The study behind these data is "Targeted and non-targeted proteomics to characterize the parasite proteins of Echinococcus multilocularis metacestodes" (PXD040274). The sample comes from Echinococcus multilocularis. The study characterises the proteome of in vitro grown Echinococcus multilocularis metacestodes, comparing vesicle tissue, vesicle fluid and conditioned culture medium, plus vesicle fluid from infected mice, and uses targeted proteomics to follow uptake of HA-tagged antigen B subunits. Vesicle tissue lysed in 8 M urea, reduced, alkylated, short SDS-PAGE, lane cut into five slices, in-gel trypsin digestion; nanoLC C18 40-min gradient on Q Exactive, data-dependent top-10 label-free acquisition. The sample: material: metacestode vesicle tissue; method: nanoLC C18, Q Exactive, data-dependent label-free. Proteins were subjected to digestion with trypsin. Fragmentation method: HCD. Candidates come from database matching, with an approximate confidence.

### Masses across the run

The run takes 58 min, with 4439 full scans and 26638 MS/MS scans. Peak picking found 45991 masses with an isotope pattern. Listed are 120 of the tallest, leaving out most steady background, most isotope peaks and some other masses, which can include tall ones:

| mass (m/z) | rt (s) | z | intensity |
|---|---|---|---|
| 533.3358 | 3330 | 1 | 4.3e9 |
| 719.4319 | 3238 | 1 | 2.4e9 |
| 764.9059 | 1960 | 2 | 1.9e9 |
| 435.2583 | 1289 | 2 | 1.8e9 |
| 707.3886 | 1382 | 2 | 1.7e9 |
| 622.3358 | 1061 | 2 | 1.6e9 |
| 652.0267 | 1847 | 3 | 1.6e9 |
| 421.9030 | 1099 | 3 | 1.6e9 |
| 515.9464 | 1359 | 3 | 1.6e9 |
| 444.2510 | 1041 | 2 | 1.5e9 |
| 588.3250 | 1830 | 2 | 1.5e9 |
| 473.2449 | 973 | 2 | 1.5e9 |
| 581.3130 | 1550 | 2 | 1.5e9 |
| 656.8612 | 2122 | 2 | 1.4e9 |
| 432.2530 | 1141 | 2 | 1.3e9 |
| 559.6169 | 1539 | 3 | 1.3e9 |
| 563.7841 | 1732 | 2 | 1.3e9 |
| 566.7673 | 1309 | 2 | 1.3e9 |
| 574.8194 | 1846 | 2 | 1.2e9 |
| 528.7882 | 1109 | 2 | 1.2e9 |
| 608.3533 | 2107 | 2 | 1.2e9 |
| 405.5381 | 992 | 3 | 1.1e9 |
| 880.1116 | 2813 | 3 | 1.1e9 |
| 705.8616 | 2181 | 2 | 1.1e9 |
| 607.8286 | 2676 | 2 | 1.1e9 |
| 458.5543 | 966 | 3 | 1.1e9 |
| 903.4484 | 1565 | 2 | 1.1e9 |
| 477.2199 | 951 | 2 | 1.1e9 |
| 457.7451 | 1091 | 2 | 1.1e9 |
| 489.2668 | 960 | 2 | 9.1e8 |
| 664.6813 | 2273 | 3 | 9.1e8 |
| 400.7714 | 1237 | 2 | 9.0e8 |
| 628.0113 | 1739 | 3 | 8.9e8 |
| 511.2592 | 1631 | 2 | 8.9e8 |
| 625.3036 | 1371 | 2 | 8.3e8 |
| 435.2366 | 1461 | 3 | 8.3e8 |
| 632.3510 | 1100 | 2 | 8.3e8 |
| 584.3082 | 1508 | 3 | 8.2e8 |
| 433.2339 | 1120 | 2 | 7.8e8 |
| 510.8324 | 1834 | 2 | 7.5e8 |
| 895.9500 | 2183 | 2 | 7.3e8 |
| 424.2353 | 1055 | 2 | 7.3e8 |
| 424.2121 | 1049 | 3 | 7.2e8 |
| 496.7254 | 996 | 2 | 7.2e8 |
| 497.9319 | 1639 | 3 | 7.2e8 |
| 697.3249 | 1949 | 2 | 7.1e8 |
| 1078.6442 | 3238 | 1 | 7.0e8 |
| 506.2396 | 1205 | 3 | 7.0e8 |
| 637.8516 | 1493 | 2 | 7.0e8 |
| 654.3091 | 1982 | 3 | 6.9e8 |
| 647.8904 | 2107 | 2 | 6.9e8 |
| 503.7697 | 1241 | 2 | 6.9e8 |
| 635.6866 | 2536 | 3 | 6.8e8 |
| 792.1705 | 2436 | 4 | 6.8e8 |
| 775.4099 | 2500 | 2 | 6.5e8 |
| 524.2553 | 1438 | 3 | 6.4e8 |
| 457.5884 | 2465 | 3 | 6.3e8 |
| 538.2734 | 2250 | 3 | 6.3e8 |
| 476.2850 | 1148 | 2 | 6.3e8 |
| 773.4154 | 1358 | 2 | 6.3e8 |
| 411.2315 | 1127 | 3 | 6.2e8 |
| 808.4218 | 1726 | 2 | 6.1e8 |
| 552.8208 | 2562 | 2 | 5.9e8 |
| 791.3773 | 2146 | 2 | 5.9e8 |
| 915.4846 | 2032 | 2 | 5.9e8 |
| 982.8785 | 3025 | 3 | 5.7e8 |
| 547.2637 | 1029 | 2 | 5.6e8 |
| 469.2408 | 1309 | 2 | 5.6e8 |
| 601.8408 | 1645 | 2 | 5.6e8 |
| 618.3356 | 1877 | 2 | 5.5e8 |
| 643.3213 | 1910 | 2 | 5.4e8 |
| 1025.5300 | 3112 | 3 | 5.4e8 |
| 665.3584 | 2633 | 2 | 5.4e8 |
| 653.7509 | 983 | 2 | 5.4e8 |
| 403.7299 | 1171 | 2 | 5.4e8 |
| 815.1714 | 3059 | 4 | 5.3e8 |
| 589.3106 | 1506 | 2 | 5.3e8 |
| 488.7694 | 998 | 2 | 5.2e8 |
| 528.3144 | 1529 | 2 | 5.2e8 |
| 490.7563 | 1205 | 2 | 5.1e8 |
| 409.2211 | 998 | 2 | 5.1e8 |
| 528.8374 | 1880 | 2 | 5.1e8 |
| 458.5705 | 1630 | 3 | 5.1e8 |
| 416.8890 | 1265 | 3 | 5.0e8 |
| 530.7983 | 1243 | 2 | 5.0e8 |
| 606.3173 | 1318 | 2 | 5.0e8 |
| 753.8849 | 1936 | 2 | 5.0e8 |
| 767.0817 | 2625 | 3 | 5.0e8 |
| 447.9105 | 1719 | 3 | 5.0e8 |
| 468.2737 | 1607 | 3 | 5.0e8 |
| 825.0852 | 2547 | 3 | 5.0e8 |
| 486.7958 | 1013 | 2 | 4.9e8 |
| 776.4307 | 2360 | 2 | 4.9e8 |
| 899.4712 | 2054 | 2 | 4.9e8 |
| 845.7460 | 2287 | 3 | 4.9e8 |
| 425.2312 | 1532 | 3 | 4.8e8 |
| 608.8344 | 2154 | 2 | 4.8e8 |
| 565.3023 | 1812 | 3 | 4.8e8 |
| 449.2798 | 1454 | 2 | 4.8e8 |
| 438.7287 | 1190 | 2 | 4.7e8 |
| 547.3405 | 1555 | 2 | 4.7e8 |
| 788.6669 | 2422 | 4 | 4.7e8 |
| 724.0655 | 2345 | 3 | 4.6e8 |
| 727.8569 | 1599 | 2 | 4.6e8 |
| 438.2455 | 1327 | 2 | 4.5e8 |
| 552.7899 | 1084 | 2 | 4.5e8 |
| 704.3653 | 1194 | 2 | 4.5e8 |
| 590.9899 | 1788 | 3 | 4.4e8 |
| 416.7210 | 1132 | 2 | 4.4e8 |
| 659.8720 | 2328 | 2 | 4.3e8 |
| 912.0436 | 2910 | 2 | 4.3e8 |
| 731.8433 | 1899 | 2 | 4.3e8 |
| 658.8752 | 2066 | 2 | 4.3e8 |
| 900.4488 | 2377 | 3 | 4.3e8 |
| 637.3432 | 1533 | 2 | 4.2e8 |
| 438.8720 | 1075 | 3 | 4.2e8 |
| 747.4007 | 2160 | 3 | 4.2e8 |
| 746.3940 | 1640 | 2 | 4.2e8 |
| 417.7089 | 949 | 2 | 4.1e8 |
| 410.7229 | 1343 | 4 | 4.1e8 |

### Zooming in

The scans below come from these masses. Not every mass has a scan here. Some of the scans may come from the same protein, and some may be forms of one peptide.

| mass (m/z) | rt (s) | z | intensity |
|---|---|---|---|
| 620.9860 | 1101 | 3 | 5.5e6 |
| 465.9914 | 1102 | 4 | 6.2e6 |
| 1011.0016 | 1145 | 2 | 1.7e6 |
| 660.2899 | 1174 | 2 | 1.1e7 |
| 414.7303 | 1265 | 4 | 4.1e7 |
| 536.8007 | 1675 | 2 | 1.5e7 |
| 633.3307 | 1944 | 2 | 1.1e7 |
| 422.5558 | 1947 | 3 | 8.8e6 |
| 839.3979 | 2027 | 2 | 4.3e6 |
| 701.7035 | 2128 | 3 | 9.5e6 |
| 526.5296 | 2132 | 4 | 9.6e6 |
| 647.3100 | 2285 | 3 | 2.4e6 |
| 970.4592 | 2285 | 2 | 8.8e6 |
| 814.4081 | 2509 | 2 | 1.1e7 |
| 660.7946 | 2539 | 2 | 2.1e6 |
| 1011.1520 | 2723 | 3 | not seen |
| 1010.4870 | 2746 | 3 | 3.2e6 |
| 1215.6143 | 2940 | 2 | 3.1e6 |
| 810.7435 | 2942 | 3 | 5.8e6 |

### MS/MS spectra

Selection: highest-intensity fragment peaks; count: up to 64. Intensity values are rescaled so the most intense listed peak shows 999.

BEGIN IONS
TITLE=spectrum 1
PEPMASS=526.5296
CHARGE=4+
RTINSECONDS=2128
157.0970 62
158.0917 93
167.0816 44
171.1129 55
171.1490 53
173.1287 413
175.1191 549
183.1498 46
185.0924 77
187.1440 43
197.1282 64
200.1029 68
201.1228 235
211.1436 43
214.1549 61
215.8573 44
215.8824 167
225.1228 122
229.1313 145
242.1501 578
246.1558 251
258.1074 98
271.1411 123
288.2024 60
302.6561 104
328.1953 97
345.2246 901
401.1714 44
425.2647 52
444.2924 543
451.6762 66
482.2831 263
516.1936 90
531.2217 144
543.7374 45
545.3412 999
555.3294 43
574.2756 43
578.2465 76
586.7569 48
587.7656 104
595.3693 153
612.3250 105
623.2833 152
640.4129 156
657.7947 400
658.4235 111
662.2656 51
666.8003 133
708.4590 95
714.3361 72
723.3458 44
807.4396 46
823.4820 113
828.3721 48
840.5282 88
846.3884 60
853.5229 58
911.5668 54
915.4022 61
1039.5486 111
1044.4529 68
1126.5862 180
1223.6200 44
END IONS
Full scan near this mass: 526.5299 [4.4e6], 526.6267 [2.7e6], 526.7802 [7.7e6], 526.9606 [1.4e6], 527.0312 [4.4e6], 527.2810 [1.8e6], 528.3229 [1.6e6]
Assignment: AAQESGQHHDLASLLTVVAR
Chance of being right: 99%
Fragment matches: y1 +R 175.1191; y2 +A 246.1558; y3 +V 345.2246; y4 +V 444.2924; y5 +T 545.3412; y6 +L 658.4235; b3 +AAQ 271.1411; b10^2+ 531.2217; b11^2+ +L 587.7656; b12^2+ +A 623.2833; b13^2+ +S 666.8003; b14^2+ +L 723.3458; y1-17 158.0917; y2-17 229.1313; y3-17 328.1953; y6-18 640.4129; y8-18 840.5282; y9-18 911.5668; b13-18^2+ 657.7947; b14-18^2+ 714.3361; internal VA 171.1129; internal SL-28 173.1287; internal AQ 200.1029; internal SL 201.1228; internal QE 258.1074

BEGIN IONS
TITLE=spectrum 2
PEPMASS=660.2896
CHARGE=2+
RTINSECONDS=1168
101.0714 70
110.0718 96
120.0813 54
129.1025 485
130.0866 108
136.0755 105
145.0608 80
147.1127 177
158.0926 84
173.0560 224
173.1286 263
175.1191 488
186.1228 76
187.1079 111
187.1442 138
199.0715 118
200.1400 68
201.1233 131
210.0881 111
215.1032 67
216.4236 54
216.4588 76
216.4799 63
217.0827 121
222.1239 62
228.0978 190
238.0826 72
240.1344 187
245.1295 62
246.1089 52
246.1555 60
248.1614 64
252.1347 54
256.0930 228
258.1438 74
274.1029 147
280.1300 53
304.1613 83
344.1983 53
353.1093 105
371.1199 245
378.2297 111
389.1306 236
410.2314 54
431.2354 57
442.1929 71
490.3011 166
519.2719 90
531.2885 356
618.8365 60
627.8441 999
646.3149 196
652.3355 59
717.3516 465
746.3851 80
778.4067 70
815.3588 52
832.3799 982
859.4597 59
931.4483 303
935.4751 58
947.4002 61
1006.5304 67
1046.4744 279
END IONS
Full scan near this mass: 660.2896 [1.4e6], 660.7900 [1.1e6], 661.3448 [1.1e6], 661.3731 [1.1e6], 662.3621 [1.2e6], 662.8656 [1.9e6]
Assignment: DGTDVDADNIER
Chance of being right: 99%
Fragment matches: y1 +R 175.1191; y2 +E 304.1613; y4 +NI 531.2885; y5 +D 646.3149; y6 +A 717.3516; y7 +D 832.3799; y8 +V 931.4483; y9 +D 1046.4744; b2 +DG 173.0560; b3 +T 274.1029; b4 +D 389.1306; y1-17 158.0926; y7-17 815.3588; b3-18 256.0930; b4-18 371.1199; a2 145.0608; a3 246.1089; internal DV-28 187.1079; internal TD-18 199.0715; internal DV 215.1032; internal TD 217.0827

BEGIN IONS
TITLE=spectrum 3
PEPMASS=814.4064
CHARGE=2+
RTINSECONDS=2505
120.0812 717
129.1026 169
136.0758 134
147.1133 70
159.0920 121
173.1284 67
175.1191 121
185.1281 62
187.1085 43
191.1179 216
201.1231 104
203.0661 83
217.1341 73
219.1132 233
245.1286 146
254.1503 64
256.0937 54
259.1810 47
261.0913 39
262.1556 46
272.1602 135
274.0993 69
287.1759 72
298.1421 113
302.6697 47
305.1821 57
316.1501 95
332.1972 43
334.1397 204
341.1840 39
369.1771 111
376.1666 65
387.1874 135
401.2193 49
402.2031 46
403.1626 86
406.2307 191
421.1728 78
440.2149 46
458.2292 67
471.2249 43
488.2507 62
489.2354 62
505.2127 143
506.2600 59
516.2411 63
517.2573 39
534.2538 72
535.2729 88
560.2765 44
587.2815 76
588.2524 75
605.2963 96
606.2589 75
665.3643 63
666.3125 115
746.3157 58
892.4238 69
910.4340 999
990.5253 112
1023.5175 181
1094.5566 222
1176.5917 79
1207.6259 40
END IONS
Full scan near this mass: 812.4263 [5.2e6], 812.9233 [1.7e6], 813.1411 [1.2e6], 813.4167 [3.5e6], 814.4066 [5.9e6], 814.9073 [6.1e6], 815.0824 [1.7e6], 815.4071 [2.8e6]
Assignment: FADSLAIPFMETSAK
Chance of being right: 99%
Fragment matches: y1 +K 147.1133; y3 +SA 305.1821; y4 +T 406.2307; y5 +E 535.2729; y6 +M 666.3125; y8 +PF 910.4340; y9 +I 1023.5175; y10 +A 1094.5566; b2 +FA 219.1132; b3 +D 334.1397; b4 +S 421.1728; b5 +L 534.2538; b6 +A 605.2963; y1-18 129.1026; y2-17 201.1231; y5-18 517.2573; y8-18 892.4238; b4-18 403.1626; b5-18 516.2411; b6-18 587.2815; a2 191.1179; a5 506.2600; internal LA 185.1281; internal DS 203.0661; internal PF-28 217.1341; internal PF 245.1286; internal SLA-18 254.1503; internal ME 261.0913; internal SLA 272.1602; internal DSL-18 298.1421; internal DSL 316.1501; internal PFM 376.1666; internal ADSL 387.1874; internal PFME 505.2127; internal PFMET 606.2589; imm(F) 120.0812

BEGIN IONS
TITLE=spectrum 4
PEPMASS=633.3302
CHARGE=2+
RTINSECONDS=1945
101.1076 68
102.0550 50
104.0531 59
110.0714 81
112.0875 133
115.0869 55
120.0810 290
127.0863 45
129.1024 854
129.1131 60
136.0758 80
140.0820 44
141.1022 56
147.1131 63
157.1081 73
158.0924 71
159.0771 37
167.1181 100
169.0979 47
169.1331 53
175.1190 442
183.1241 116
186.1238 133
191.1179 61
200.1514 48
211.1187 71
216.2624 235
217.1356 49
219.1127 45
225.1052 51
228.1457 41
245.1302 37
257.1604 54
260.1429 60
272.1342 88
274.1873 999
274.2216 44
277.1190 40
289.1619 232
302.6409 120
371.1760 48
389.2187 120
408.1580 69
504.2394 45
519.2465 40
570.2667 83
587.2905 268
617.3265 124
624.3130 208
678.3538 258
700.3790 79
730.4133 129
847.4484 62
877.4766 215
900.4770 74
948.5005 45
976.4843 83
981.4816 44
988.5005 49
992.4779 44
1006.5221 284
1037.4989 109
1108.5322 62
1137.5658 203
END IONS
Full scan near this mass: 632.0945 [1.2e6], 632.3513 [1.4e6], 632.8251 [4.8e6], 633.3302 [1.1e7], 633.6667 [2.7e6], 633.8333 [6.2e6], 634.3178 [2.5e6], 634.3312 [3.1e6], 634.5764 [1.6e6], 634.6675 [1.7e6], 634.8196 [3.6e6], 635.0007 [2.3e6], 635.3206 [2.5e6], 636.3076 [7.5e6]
Assignment: KMEFLLDDVR
Chance of being right: 99%
Fragment matches: y1 +R 175.1190; y2 +V 274.1873; y3 +D 389.2187; y4 +D 504.2394; y5 +L 617.3265; y6 +L 730.4133; y7 +F 877.4766; y8 +E 1006.5221; y9 +M 1137.5658; b2 +KM 260.1429; b8 992.4779; y1-18 157.1081; y1-17 158.0924; y2-17 257.1604; y8-18 988.5005; b3-18 371.1760; a1 101.1076; internal EF 277.1190; internal MEF 408.1580; imm(E) 102.0550; imm(M) 104.0531; imm(R-17) 112.0875; imm(F) 120.0810; imm(R) 129.1131

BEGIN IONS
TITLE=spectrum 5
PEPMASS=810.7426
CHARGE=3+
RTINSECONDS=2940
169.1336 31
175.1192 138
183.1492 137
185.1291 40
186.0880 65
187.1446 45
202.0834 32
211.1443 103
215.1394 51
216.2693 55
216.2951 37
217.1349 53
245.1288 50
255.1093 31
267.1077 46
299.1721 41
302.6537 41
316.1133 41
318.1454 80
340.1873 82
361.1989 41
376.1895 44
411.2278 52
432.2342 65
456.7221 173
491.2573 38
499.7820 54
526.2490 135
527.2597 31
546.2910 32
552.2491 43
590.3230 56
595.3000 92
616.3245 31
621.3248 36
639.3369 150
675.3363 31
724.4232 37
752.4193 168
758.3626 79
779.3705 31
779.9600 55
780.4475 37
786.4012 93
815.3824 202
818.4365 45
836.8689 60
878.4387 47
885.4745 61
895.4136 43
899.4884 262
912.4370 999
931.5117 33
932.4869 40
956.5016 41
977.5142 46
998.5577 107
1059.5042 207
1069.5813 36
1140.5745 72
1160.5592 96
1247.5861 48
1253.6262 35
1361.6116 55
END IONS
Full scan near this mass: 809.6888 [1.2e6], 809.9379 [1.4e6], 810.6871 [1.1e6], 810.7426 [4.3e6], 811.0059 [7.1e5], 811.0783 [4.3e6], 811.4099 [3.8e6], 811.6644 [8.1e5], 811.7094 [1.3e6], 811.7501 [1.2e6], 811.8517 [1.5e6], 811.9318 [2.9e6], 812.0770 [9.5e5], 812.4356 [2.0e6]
Assignment: LPIEADIFVANSTFPGYYAWR
Chance of being right: 99%
Fragment matches: y1 +R 175.1192; y2 +W 361.1989; y3 +A 432.2342; y4 +Y 595.3000; y5 +Y 758.3626; y6 +G 815.3824; y7 +P 912.4370; y7^2+ 456.7221; y8 +F 1059.5042; y9 +T 1160.5592; y10 +S 1247.5861; b2 +LP 211.1443; b6 639.3369; b7 +I 752.4193; b8 +F 899.4884; b9 +V 998.5577; y7-17 895.4136; b6-18 621.3248; a2 183.1492; a7 724.4232; internal AN 186.0880; internal NS 202.0834; internal FP-28 217.1349; internal FP 245.1288; internal EAD 316.1133; internal PGY 318.1454; internal PIE 340.1873; internal DIF 376.1895; internal PIEAD 526.2490; internal PGYYA 552.2491

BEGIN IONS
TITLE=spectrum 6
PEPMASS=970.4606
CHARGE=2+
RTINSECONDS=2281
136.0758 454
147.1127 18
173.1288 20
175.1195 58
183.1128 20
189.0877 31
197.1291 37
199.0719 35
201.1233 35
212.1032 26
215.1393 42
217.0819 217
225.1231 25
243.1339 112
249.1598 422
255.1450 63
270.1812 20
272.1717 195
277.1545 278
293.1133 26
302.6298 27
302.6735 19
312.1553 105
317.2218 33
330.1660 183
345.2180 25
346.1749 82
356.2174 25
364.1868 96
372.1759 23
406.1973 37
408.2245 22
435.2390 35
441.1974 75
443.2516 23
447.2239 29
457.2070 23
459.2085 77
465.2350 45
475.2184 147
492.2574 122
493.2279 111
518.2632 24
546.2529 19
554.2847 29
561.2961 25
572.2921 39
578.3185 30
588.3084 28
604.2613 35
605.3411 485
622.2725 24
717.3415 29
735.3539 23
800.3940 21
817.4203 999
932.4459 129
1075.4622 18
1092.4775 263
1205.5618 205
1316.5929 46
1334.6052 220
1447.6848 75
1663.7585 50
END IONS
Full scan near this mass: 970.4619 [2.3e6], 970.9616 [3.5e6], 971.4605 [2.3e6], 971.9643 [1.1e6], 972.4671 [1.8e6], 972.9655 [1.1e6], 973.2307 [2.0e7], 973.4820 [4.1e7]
Assignment: YLSEIELC(cam)DPDLGYPR
Chance of being right: 99%
Fragment matches: y1 +R 175.1195; y2 +P 272.1717; y3 +Y 435.2390; y4 +G 492.2574; y5 +L 605.3411; y7 +PD 817.4203; y8 +D 932.4459; y9 +C(cam) 1092.4775; y10 +L 1205.5618; y11 +E 1334.6052; y12 +I 1447.6848; y14 +SE 1663.7585; b2 +YL 277.1545; b3 +S 364.1868; b4 +E 493.2279; b6 +IE 735.3539; y2-17 255.1450; y7-17 800.3940; y11-18 1316.5929; b3-18 346.1749; b4-18 475.2184; b5-18 588.3084; b6-18 717.3415; a2 249.1598; a4 465.2350; internal LS-28 173.1288; internal LS-18 183.1128; internal SE-28 189.0877; internal SE-18 199.0719; internal LS 201.1233; internal EI-28 215.1393; internal SE 217.0819; internal EI-18 225.1231; internal EI 243.1339; internal LSE-18 312.1553; internal LSE 330.1660; internal IEL 356.2174; internal EIE 372.1759; internal DPDL 441.1974; internal LSEI 443.2516; internal SEIE 459.2085; internal PDLGY 546.2529; imm(Y) 136.0758

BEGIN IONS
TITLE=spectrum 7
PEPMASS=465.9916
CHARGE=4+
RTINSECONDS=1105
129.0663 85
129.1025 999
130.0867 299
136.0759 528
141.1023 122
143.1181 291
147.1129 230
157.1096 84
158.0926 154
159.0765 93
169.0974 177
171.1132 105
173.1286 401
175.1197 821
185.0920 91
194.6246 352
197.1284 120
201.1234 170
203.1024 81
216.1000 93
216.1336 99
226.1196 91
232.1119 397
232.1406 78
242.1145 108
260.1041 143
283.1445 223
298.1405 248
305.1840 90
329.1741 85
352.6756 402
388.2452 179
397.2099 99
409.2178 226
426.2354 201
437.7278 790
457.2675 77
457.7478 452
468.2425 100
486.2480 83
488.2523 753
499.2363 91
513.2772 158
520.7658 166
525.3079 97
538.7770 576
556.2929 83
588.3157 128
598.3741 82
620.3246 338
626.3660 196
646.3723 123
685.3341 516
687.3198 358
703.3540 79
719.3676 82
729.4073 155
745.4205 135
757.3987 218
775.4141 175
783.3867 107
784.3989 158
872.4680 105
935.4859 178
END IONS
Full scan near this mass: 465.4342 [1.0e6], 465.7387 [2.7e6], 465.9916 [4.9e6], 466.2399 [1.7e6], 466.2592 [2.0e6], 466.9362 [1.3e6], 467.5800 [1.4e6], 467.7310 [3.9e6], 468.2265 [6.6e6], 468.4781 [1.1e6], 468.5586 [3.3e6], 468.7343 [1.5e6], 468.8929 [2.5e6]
Assignment: C(cam)VKPAEVTTGIGSGDGRR as its M+1 isotope
Chance of being right: 99%
Fragment matches: y1 +R 175.1197; y3 +GR 388.2452; y3^2+ 194.6246; y3^3+ 130.0867; y7^2+ 352.6756; y8^2+ +I 409.2178; y9^2+ +G 437.7278; y10^2+ +T 488.2523; y11^2+ +T 538.7770; y12^2+ +V 588.3157; b2 +C(cam)V 260.1041; b5 +KPA 556.2929; b6 +E 685.3341; b7 +V 784.3989; y1-18 157.1096; y1-17 158.0926; y4-17 486.2480; y7-17 687.3198; a2 232.1119; internal PA-28 141.1023; internal GI-28 143.1181; internal TG 159.0765; internal PA 169.0974; internal GI 171.1132; internal VT-28 173.1286; internal TT-18 185.0920; internal VT 201.1234; internal TT 203.1024; internal PAE 298.1405; internal PAEV 397.2099; internal KPAE 426.2354

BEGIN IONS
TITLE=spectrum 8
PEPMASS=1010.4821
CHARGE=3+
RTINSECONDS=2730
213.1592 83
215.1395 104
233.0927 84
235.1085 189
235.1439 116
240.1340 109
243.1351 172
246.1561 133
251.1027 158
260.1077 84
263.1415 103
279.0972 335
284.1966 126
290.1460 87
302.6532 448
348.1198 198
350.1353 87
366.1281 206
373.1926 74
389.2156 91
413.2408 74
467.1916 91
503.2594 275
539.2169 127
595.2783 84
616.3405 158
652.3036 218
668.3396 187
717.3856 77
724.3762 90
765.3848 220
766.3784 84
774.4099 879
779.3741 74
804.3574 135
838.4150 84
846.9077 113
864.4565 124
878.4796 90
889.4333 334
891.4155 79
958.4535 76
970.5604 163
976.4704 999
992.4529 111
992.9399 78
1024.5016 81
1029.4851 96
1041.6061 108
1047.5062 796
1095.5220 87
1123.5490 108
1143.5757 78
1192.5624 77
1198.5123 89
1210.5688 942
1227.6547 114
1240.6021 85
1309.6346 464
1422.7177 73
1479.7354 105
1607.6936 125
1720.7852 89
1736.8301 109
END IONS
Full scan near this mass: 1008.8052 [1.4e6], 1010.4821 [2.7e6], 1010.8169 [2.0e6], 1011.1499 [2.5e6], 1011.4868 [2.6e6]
Assignment: YDSFAC(cam)VILSHGAEGIVYASDGTINVDR
Chance of being right: 99%
Fragment matches: y2 +DR 290.1460; y3 +V 389.2156; y4 +N 503.2594; y5 +I 616.3405; y6 +T 717.3856; y7 +G 774.4099; y8 +D 889.4333; y9 +S 976.4704; y10 +A 1047.5062; y11 +Y 1210.5688; y12 +V 1309.6346; y13 +I 1422.7177; y14 +G 1479.7354; y17 +GAE 1736.8301; y22^2+ 1143.5757; b2 +YD 279.0972; b3 +S 366.1281; b15 1607.6936; b15^2+ 804.3574; b16 +I 1720.7852; y9-18 958.4535; y10-18 1029.4851; y11-18 1192.5624; b3-18 348.1198; a2 251.1027; internal VI 213.1592; internal TI 215.1395; internal SF 235.1085; internal C(cam)V 260.1077; internal DSF 350.1353

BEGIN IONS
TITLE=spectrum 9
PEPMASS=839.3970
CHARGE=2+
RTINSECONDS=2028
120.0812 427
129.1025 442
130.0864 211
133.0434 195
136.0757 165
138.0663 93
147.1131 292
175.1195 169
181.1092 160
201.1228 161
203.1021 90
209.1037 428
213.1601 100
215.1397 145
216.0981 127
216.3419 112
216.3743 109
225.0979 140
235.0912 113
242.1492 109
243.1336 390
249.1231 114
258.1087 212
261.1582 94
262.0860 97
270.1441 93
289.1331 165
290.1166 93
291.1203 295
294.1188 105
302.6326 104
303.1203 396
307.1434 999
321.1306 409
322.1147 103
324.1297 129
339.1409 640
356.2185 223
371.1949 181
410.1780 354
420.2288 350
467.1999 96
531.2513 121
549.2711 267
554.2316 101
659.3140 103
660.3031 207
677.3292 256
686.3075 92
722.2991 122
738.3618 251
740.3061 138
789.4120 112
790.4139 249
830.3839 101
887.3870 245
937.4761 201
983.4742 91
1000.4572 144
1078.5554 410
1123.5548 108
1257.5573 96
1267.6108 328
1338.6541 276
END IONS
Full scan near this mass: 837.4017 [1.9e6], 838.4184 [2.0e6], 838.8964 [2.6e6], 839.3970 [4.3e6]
Assignment: NSHAGSWFIQELC(cam)K as its M+1 isotope
Chance of being right: 99%
Fragment matches: y1 +K 147.1131; y2 +C(cam) 307.1434; y3 +L 420.2288; y4 +E 549.2711; y5 +Q 677.3292; y6 +I 790.4139; y7 +F 937.4761; y8 +W 1123.5548; y10 +GS 1267.6108; y11 +A 1338.6541; y12^2+ +H 738.3618; b3 +NSH 339.1409; b4 +A 410.1780; b5 +G 467.1999; b6 +S 554.2316; b7 +W 740.3061; b8 +F 887.3870; b9 +I 1000.4572; b11 +QE 1257.5573; y1-18 129.1025; y1-17 130.0864; y2-18 289.1331; y2-17 290.1166; y4-18 531.2513; y5-18 659.3140; y5-17 660.3031; b3-18 321.1306; b3-17 322.1147; b7-18 722.2991; p-17^2+ 830.3839; internal HA-28 181.1092; internal HA 209.1037; internal EL-28 215.1397; internal AGS 216.0981; internal SH 225.0979; internal IQ 242.1492; internal EL 243.1336; internal QE 258.1087; internal FI 261.1582; internal IQE 371.1949; imm(F) 120.0812; imm(C(cam)) 133.0434

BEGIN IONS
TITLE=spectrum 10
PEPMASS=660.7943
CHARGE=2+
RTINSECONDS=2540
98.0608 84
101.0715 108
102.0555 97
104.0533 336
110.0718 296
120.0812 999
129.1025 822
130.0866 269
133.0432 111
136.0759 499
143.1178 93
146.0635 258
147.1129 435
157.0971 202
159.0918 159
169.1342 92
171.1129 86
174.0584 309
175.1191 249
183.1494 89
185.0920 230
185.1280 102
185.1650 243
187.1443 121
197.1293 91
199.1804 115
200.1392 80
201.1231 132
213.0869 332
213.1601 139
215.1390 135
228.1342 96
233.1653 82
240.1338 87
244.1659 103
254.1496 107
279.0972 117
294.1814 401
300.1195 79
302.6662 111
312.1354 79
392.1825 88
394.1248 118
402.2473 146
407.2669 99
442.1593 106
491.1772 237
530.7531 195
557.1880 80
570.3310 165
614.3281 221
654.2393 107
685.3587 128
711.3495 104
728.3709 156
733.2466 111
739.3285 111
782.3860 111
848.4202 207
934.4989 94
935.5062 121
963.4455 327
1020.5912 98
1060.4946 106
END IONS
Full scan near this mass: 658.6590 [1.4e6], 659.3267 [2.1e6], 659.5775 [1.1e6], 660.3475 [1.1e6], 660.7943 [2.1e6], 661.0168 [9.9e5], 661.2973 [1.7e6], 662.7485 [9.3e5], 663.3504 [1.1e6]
Assignment: (ac)-MSPDYDYLFK
Chance of being right: 99%
Fragment matches: y1 +K 147.1129; y2 +F 294.1814; y3 +L 407.2669; y4 +Y 570.3310; y5 +D 685.3587; y6 +Y 848.4202; y7 +D 963.4455; y8 +P 1060.4946; y8^2+ 530.7531; b1 +(ac)-M 174.0584; y1-18 129.1025; y1-17 130.0866; b6-18 733.2466; a1 146.0635; internal SP-28 157.0971; internal SP 185.0920; internal PD 213.0869; internal DY 279.0972; internal SPD 300.1195; internal DYL 392.1825; internal DYD 394.1248; internal YDY 442.1593; internal PDYD 491.1772; internal DYDY 557.1880; internal PDYDY 654.2393; imm(M) 104.0533; imm(F) 120.0812; imm(Y) 136.0759

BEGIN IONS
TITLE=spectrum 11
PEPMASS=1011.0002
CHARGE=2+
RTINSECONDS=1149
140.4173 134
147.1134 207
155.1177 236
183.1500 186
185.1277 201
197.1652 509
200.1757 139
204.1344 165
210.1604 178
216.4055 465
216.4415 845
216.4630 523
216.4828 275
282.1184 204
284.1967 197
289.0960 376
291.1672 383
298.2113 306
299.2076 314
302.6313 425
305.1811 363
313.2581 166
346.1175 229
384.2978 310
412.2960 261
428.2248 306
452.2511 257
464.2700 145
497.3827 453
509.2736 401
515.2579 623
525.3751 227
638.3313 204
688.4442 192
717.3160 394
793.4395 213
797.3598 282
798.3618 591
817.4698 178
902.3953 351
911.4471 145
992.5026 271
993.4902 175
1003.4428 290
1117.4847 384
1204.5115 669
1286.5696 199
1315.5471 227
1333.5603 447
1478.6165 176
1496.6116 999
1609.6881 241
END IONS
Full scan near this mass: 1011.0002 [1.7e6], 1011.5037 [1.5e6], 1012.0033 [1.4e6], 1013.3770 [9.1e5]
Assignment: KVALLYESNTGQSDSHGSK
Chance of being right: 99%
Fragment matches: y1 +K 147.1134; y3 +GS 291.1672; y4 +H 428.2248; y5 +S 515.2579; y7 +SD 717.3160; y9 +GQ 902.3953; y10 +T 1003.4428; y11 +N 1117.4847; y12 +S 1204.5115; y13 +E 1333.5603; y14 +Y 1496.6116; y15 +L 1609.6881; b3 +KVA 299.2076; b4 +L 412.2960; b5 +L 525.3751; b6 +Y 688.4442; b7 +E 817.4698; y13-18 1315.5471; y14-18 1478.6165; b2-18 210.1604; a2 200.1757; a4 384.2978; a5 497.3827; internal AL 185.1277; internal SHG 282.1184; internal VAL 284.1967; internal ALL 298.2113

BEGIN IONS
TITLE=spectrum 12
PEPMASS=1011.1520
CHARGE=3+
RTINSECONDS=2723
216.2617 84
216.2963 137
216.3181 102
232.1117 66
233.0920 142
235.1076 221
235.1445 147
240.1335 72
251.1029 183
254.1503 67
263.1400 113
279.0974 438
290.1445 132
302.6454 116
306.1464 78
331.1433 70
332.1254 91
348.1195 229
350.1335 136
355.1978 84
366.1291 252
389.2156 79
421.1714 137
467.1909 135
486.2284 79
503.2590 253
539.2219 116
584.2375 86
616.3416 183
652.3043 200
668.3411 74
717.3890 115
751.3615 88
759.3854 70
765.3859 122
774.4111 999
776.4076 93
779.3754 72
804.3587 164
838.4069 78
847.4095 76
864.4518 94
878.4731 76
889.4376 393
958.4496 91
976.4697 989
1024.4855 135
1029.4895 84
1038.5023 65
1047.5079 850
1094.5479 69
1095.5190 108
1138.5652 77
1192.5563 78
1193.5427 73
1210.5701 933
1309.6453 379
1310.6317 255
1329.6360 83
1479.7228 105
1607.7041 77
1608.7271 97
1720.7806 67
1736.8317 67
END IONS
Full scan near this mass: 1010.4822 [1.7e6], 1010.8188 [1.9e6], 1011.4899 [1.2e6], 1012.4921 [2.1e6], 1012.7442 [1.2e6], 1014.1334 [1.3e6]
Assignment: YDSFAC(cam)VILSHGAEGIVYASDGTINVDR as its M+2 isotope
Chance of being right: 99%
Fragment matches: y2 +DR 290.1445; y3 +V 389.2156; y4 +N 503.2590; y5 +I 616.3416; y6 +T 717.3890; y7 +G 774.4111; y8 +D 889.4376; y9 +S 976.4697; y10 +A 1047.5079; y11 +Y 1210.5701; y12 +V 1309.6453; y14 +GI 1479.7228; y17 +GAE 1736.8317; b2 +YD 279.0974; b3 +S 366.1291; b5 +FA 584.2375; b15 1607.7041; b15^2+ 804.3587; b16 +I 1720.7806; y4-17 486.2284; y9-18 958.4496; y10-18 1029.4895; y11-18 1192.5563; y11-17 1193.5427; b3-18 348.1195; a2 251.1029; internal SF 235.1076; internal VY-28 235.1445; internal VY 263.1400; internal SFA 306.1464; internal AC(cam)V 331.1433; internal DSF-18 332.1254; internal DSF 350.1335; internal DSFA 421.1714

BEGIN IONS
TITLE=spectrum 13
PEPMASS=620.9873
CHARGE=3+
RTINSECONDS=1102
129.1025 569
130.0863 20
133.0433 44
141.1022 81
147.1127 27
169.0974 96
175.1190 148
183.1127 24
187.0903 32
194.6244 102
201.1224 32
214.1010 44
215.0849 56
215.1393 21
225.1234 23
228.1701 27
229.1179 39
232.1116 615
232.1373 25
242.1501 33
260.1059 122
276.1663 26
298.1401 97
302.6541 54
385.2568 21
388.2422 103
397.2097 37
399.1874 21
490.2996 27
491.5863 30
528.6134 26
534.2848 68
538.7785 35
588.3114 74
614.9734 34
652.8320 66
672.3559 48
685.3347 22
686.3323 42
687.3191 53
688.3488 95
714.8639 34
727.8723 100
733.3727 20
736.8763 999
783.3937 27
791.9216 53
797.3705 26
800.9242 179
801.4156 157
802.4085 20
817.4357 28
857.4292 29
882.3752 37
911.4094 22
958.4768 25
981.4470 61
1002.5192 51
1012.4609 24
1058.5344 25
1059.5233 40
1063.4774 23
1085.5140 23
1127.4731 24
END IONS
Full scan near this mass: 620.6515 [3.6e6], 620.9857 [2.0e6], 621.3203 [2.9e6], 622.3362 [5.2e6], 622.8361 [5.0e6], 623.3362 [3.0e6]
Assignment: C(cam)VKPAEVTTGIGSGDGRR as its M+1 isotope
Chance of being right: 99%
Fragment matches: y1 +R 175.1190; y3 +GR 388.2422; y3^2+ 194.6244; y8 817.4357; y11^2+ +TTG 538.7785; y12^2+ +V 588.3114; y13^2+ +E 652.8320; y14^2+ +A 688.3488; y15^2+ +P 736.8763; y15^3+ 491.5863; y16^2+ +K 800.9242; y16^3+ 534.2848; b2 +C(cam)V 260.1059; b6 685.3347; y7-18 686.3323; y7-17 687.3191; y9-17 857.4292; y10-17 958.4768; y11-18 1058.5344; y11-17 1059.5233; y15-18^2+ 727.8723; y16-18^2+ 791.9216; a1 133.0433; a2 232.1116; p-17^3+ 614.9734; internal PA-28 141.1022; internal PA 169.0974; internal VT-18 183.1127; internal VT 201.1224; internal VK 228.1701; internal EV 229.1179; internal PAE 298.1401; internal PAEV 397.2097

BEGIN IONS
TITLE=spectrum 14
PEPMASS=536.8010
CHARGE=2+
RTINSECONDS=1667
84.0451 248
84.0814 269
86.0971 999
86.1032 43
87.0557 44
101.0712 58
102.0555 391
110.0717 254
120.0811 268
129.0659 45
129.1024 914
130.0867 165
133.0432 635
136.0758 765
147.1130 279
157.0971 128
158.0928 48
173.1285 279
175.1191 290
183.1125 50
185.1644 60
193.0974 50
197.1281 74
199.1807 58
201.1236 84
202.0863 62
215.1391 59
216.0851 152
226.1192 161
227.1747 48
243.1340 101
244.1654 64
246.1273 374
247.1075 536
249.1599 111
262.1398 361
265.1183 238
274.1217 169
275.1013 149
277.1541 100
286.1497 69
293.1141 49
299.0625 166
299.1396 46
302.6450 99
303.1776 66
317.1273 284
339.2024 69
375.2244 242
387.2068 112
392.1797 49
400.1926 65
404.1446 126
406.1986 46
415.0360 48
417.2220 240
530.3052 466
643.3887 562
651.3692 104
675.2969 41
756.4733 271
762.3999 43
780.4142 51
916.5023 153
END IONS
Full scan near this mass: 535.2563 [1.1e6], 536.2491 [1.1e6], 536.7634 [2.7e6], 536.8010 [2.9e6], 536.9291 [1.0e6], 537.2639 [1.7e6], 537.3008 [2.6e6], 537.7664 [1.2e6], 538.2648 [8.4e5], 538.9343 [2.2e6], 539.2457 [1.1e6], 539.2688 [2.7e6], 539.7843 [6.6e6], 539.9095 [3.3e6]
Assignment: GVC(cam)LLINQR
Chance of being right: 99%
Fragment matches: y1 +R 175.1191; y2 +Q 303.1776; y3 +N 417.2220; y4 +I 530.3052; y5 +L 643.3887; y6 +L 756.4733; y7 +C(cam) 916.5023; b2 +GV 157.0971; b3 +C(cam) 317.1273; y1-17 158.0928; y2-17 286.1497; y3-17 400.1926; a2 129.1024; internal C(cam)LL 387.2068; imm(Q-17) 84.0451; imm(L/I) 86.0971; imm(N) 87.0557; imm(Q) 101.0712; imm(C(cam)) 133.0432

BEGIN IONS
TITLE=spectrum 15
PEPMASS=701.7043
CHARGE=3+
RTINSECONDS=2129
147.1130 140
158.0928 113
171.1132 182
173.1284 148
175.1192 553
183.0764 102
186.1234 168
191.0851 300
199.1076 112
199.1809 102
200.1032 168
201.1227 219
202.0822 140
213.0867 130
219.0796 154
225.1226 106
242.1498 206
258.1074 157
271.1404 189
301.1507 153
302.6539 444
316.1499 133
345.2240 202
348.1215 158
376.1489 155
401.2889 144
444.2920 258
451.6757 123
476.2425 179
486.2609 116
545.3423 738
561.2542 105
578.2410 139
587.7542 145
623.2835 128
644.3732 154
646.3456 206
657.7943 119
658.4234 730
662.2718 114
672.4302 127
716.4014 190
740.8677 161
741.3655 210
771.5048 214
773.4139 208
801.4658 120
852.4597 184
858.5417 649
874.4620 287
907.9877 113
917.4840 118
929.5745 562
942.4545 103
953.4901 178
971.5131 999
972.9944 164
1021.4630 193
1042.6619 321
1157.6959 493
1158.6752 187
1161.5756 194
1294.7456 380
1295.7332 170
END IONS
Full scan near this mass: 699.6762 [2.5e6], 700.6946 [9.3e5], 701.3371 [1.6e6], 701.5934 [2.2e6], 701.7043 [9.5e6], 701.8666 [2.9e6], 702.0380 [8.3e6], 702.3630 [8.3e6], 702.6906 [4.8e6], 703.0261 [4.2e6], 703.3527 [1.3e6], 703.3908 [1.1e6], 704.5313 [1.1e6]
The same neutral mass as scan 1, in a different charge state and at about the same time. Recurring here: that scan's b3, b12^2+, y1, y3, y4, y5 and y6.
Assignment: AAQESGQHHDLASLLTVVAR
Chance of being right: 98%
Fragment matches: y1 +R 175.1192; y3 +VA 345.2240; y4 +V 444.2920; y5 +T 545.3423; y6 +L 658.4234; y7 +L 771.5048; y8 +S 858.5417; y9 +A 929.5745; y10 +L 1042.6619; y11 +D 1157.6959; y12 +H 1294.7456; y13^2+ +H 716.4014; y16^2+ +SGQ 852.4597; b3 +AAQ 271.1404; b12^2+ 623.2835; y1-17 158.0928; y17-18^2+ 907.9877; b13-18^2+ 657.7943; internal VA 171.1132; internal SL-28 173.1284; internal AQ 200.1032; internal SL 201.1227; internal QE 258.1074

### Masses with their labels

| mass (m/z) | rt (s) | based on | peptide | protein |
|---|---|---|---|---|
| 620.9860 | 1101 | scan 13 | C(cam)VKPAEVTTGIGSGDGRR as its M+1 isotope | Caspase 3 apoptosis cysteine peptidase (A0A068Y2Q6) |
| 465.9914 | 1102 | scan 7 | C(cam)VKPAEVTTGIGSGDGRR as its M+1 isotope | Caspase 3 apoptosis cysteine peptidase (A0A068Y2Q6) |
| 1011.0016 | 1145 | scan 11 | KVALLYESNTGQSDSHGSK | Caspase 3 apoptosis cysteine peptidase (A0A068Y2Q6) |
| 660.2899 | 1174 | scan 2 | DGTDVDADNIER | Caspase 3 apoptosis cysteine peptidase (A0A068Y2Q6) |
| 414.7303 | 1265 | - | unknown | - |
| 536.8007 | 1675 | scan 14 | GVC(cam)LLINQR | Caspase 3 apoptosis cysteine peptidase (A0A068Y2Q6) |
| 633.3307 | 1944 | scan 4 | KMEFLLDDVR | Caspase 3 apoptosis cysteine peptidase (A0A068Y2Q6) |
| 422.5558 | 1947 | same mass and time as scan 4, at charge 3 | KMEFLLDDVR | Caspase 3 apoptosis cysteine peptidase (A0A068Y2Q6) |
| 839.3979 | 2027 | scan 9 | NSHAGSWFIQELC(cam)K as its M+1 isotope | Caspase 3 apoptosis cysteine peptidase (A0A068Y2Q6) |
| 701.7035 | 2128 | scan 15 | AAQESGQHHDLASLLTVVAR | Caspase 3 apoptosis cysteine peptidase (A0A068Y2Q6) |
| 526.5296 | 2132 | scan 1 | AAQESGQHHDLASLLTVVAR | Caspase 3 apoptosis cysteine peptidase (A0A068Y2Q6) |
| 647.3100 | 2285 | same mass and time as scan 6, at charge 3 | YLSEIELC(cam)DPDLGYPR | Caspase 3 apoptosis cysteine peptidase (A0A068Y2Q6) |
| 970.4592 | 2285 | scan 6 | YLSEIELC(cam)DPDLGYPR | Caspase 3 apoptosis cysteine peptidase (A0A068Y2Q6) |
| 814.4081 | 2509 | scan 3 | FADSLAIPFMETSAK | Small GTP binding protein (A0A087W262) |
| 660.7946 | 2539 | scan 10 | (ac)-MSPDYDYLFK | Small GTP binding protein (A0A087W262) |
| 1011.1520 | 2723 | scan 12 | YDSFAC(cam)VILSHGAEGIVYASDGTINVDR as its M+2 isotope | Caspase 3 apoptosis cysteine peptidase (A0A068Y2Q6) |
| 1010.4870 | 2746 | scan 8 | YDSFAC(cam)VILSHGAEGIVYASDGTINVDR | Caspase 3 apoptosis cysteine peptidase (A0A068Y2Q6) |
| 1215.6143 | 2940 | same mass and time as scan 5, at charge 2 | LPIEADIFVANSTFPGYYAWR | Caspase 3 apoptosis cysteine peptidase (A0A068Y2Q6) |
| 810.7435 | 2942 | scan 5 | LPIEADIFVANSTFPGYYAWR | Caspase 3 apoptosis cysteine peptidase (A0A068Y2Q6) |

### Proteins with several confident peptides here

- Scans 1, 2, 4, 5, 6, 7, 8, 9, 11, 12, 13, 14 and 15: 10 peptides of Caspase 3 apoptosis cysteine peptidase (EmuJ_000462900, A0A068Y2Q6). These scans cover residues 54-87, 99-107, 120-131, 150-159, 166-193, 243-277 and 281-319 of its 335 residues.
- Scans 3 and 10: 2 peptides of Small GTP binding protein (EmuJ_000255300, A0A087W262). These scans cover residues 1-10 and 139-153 of its 199 residues.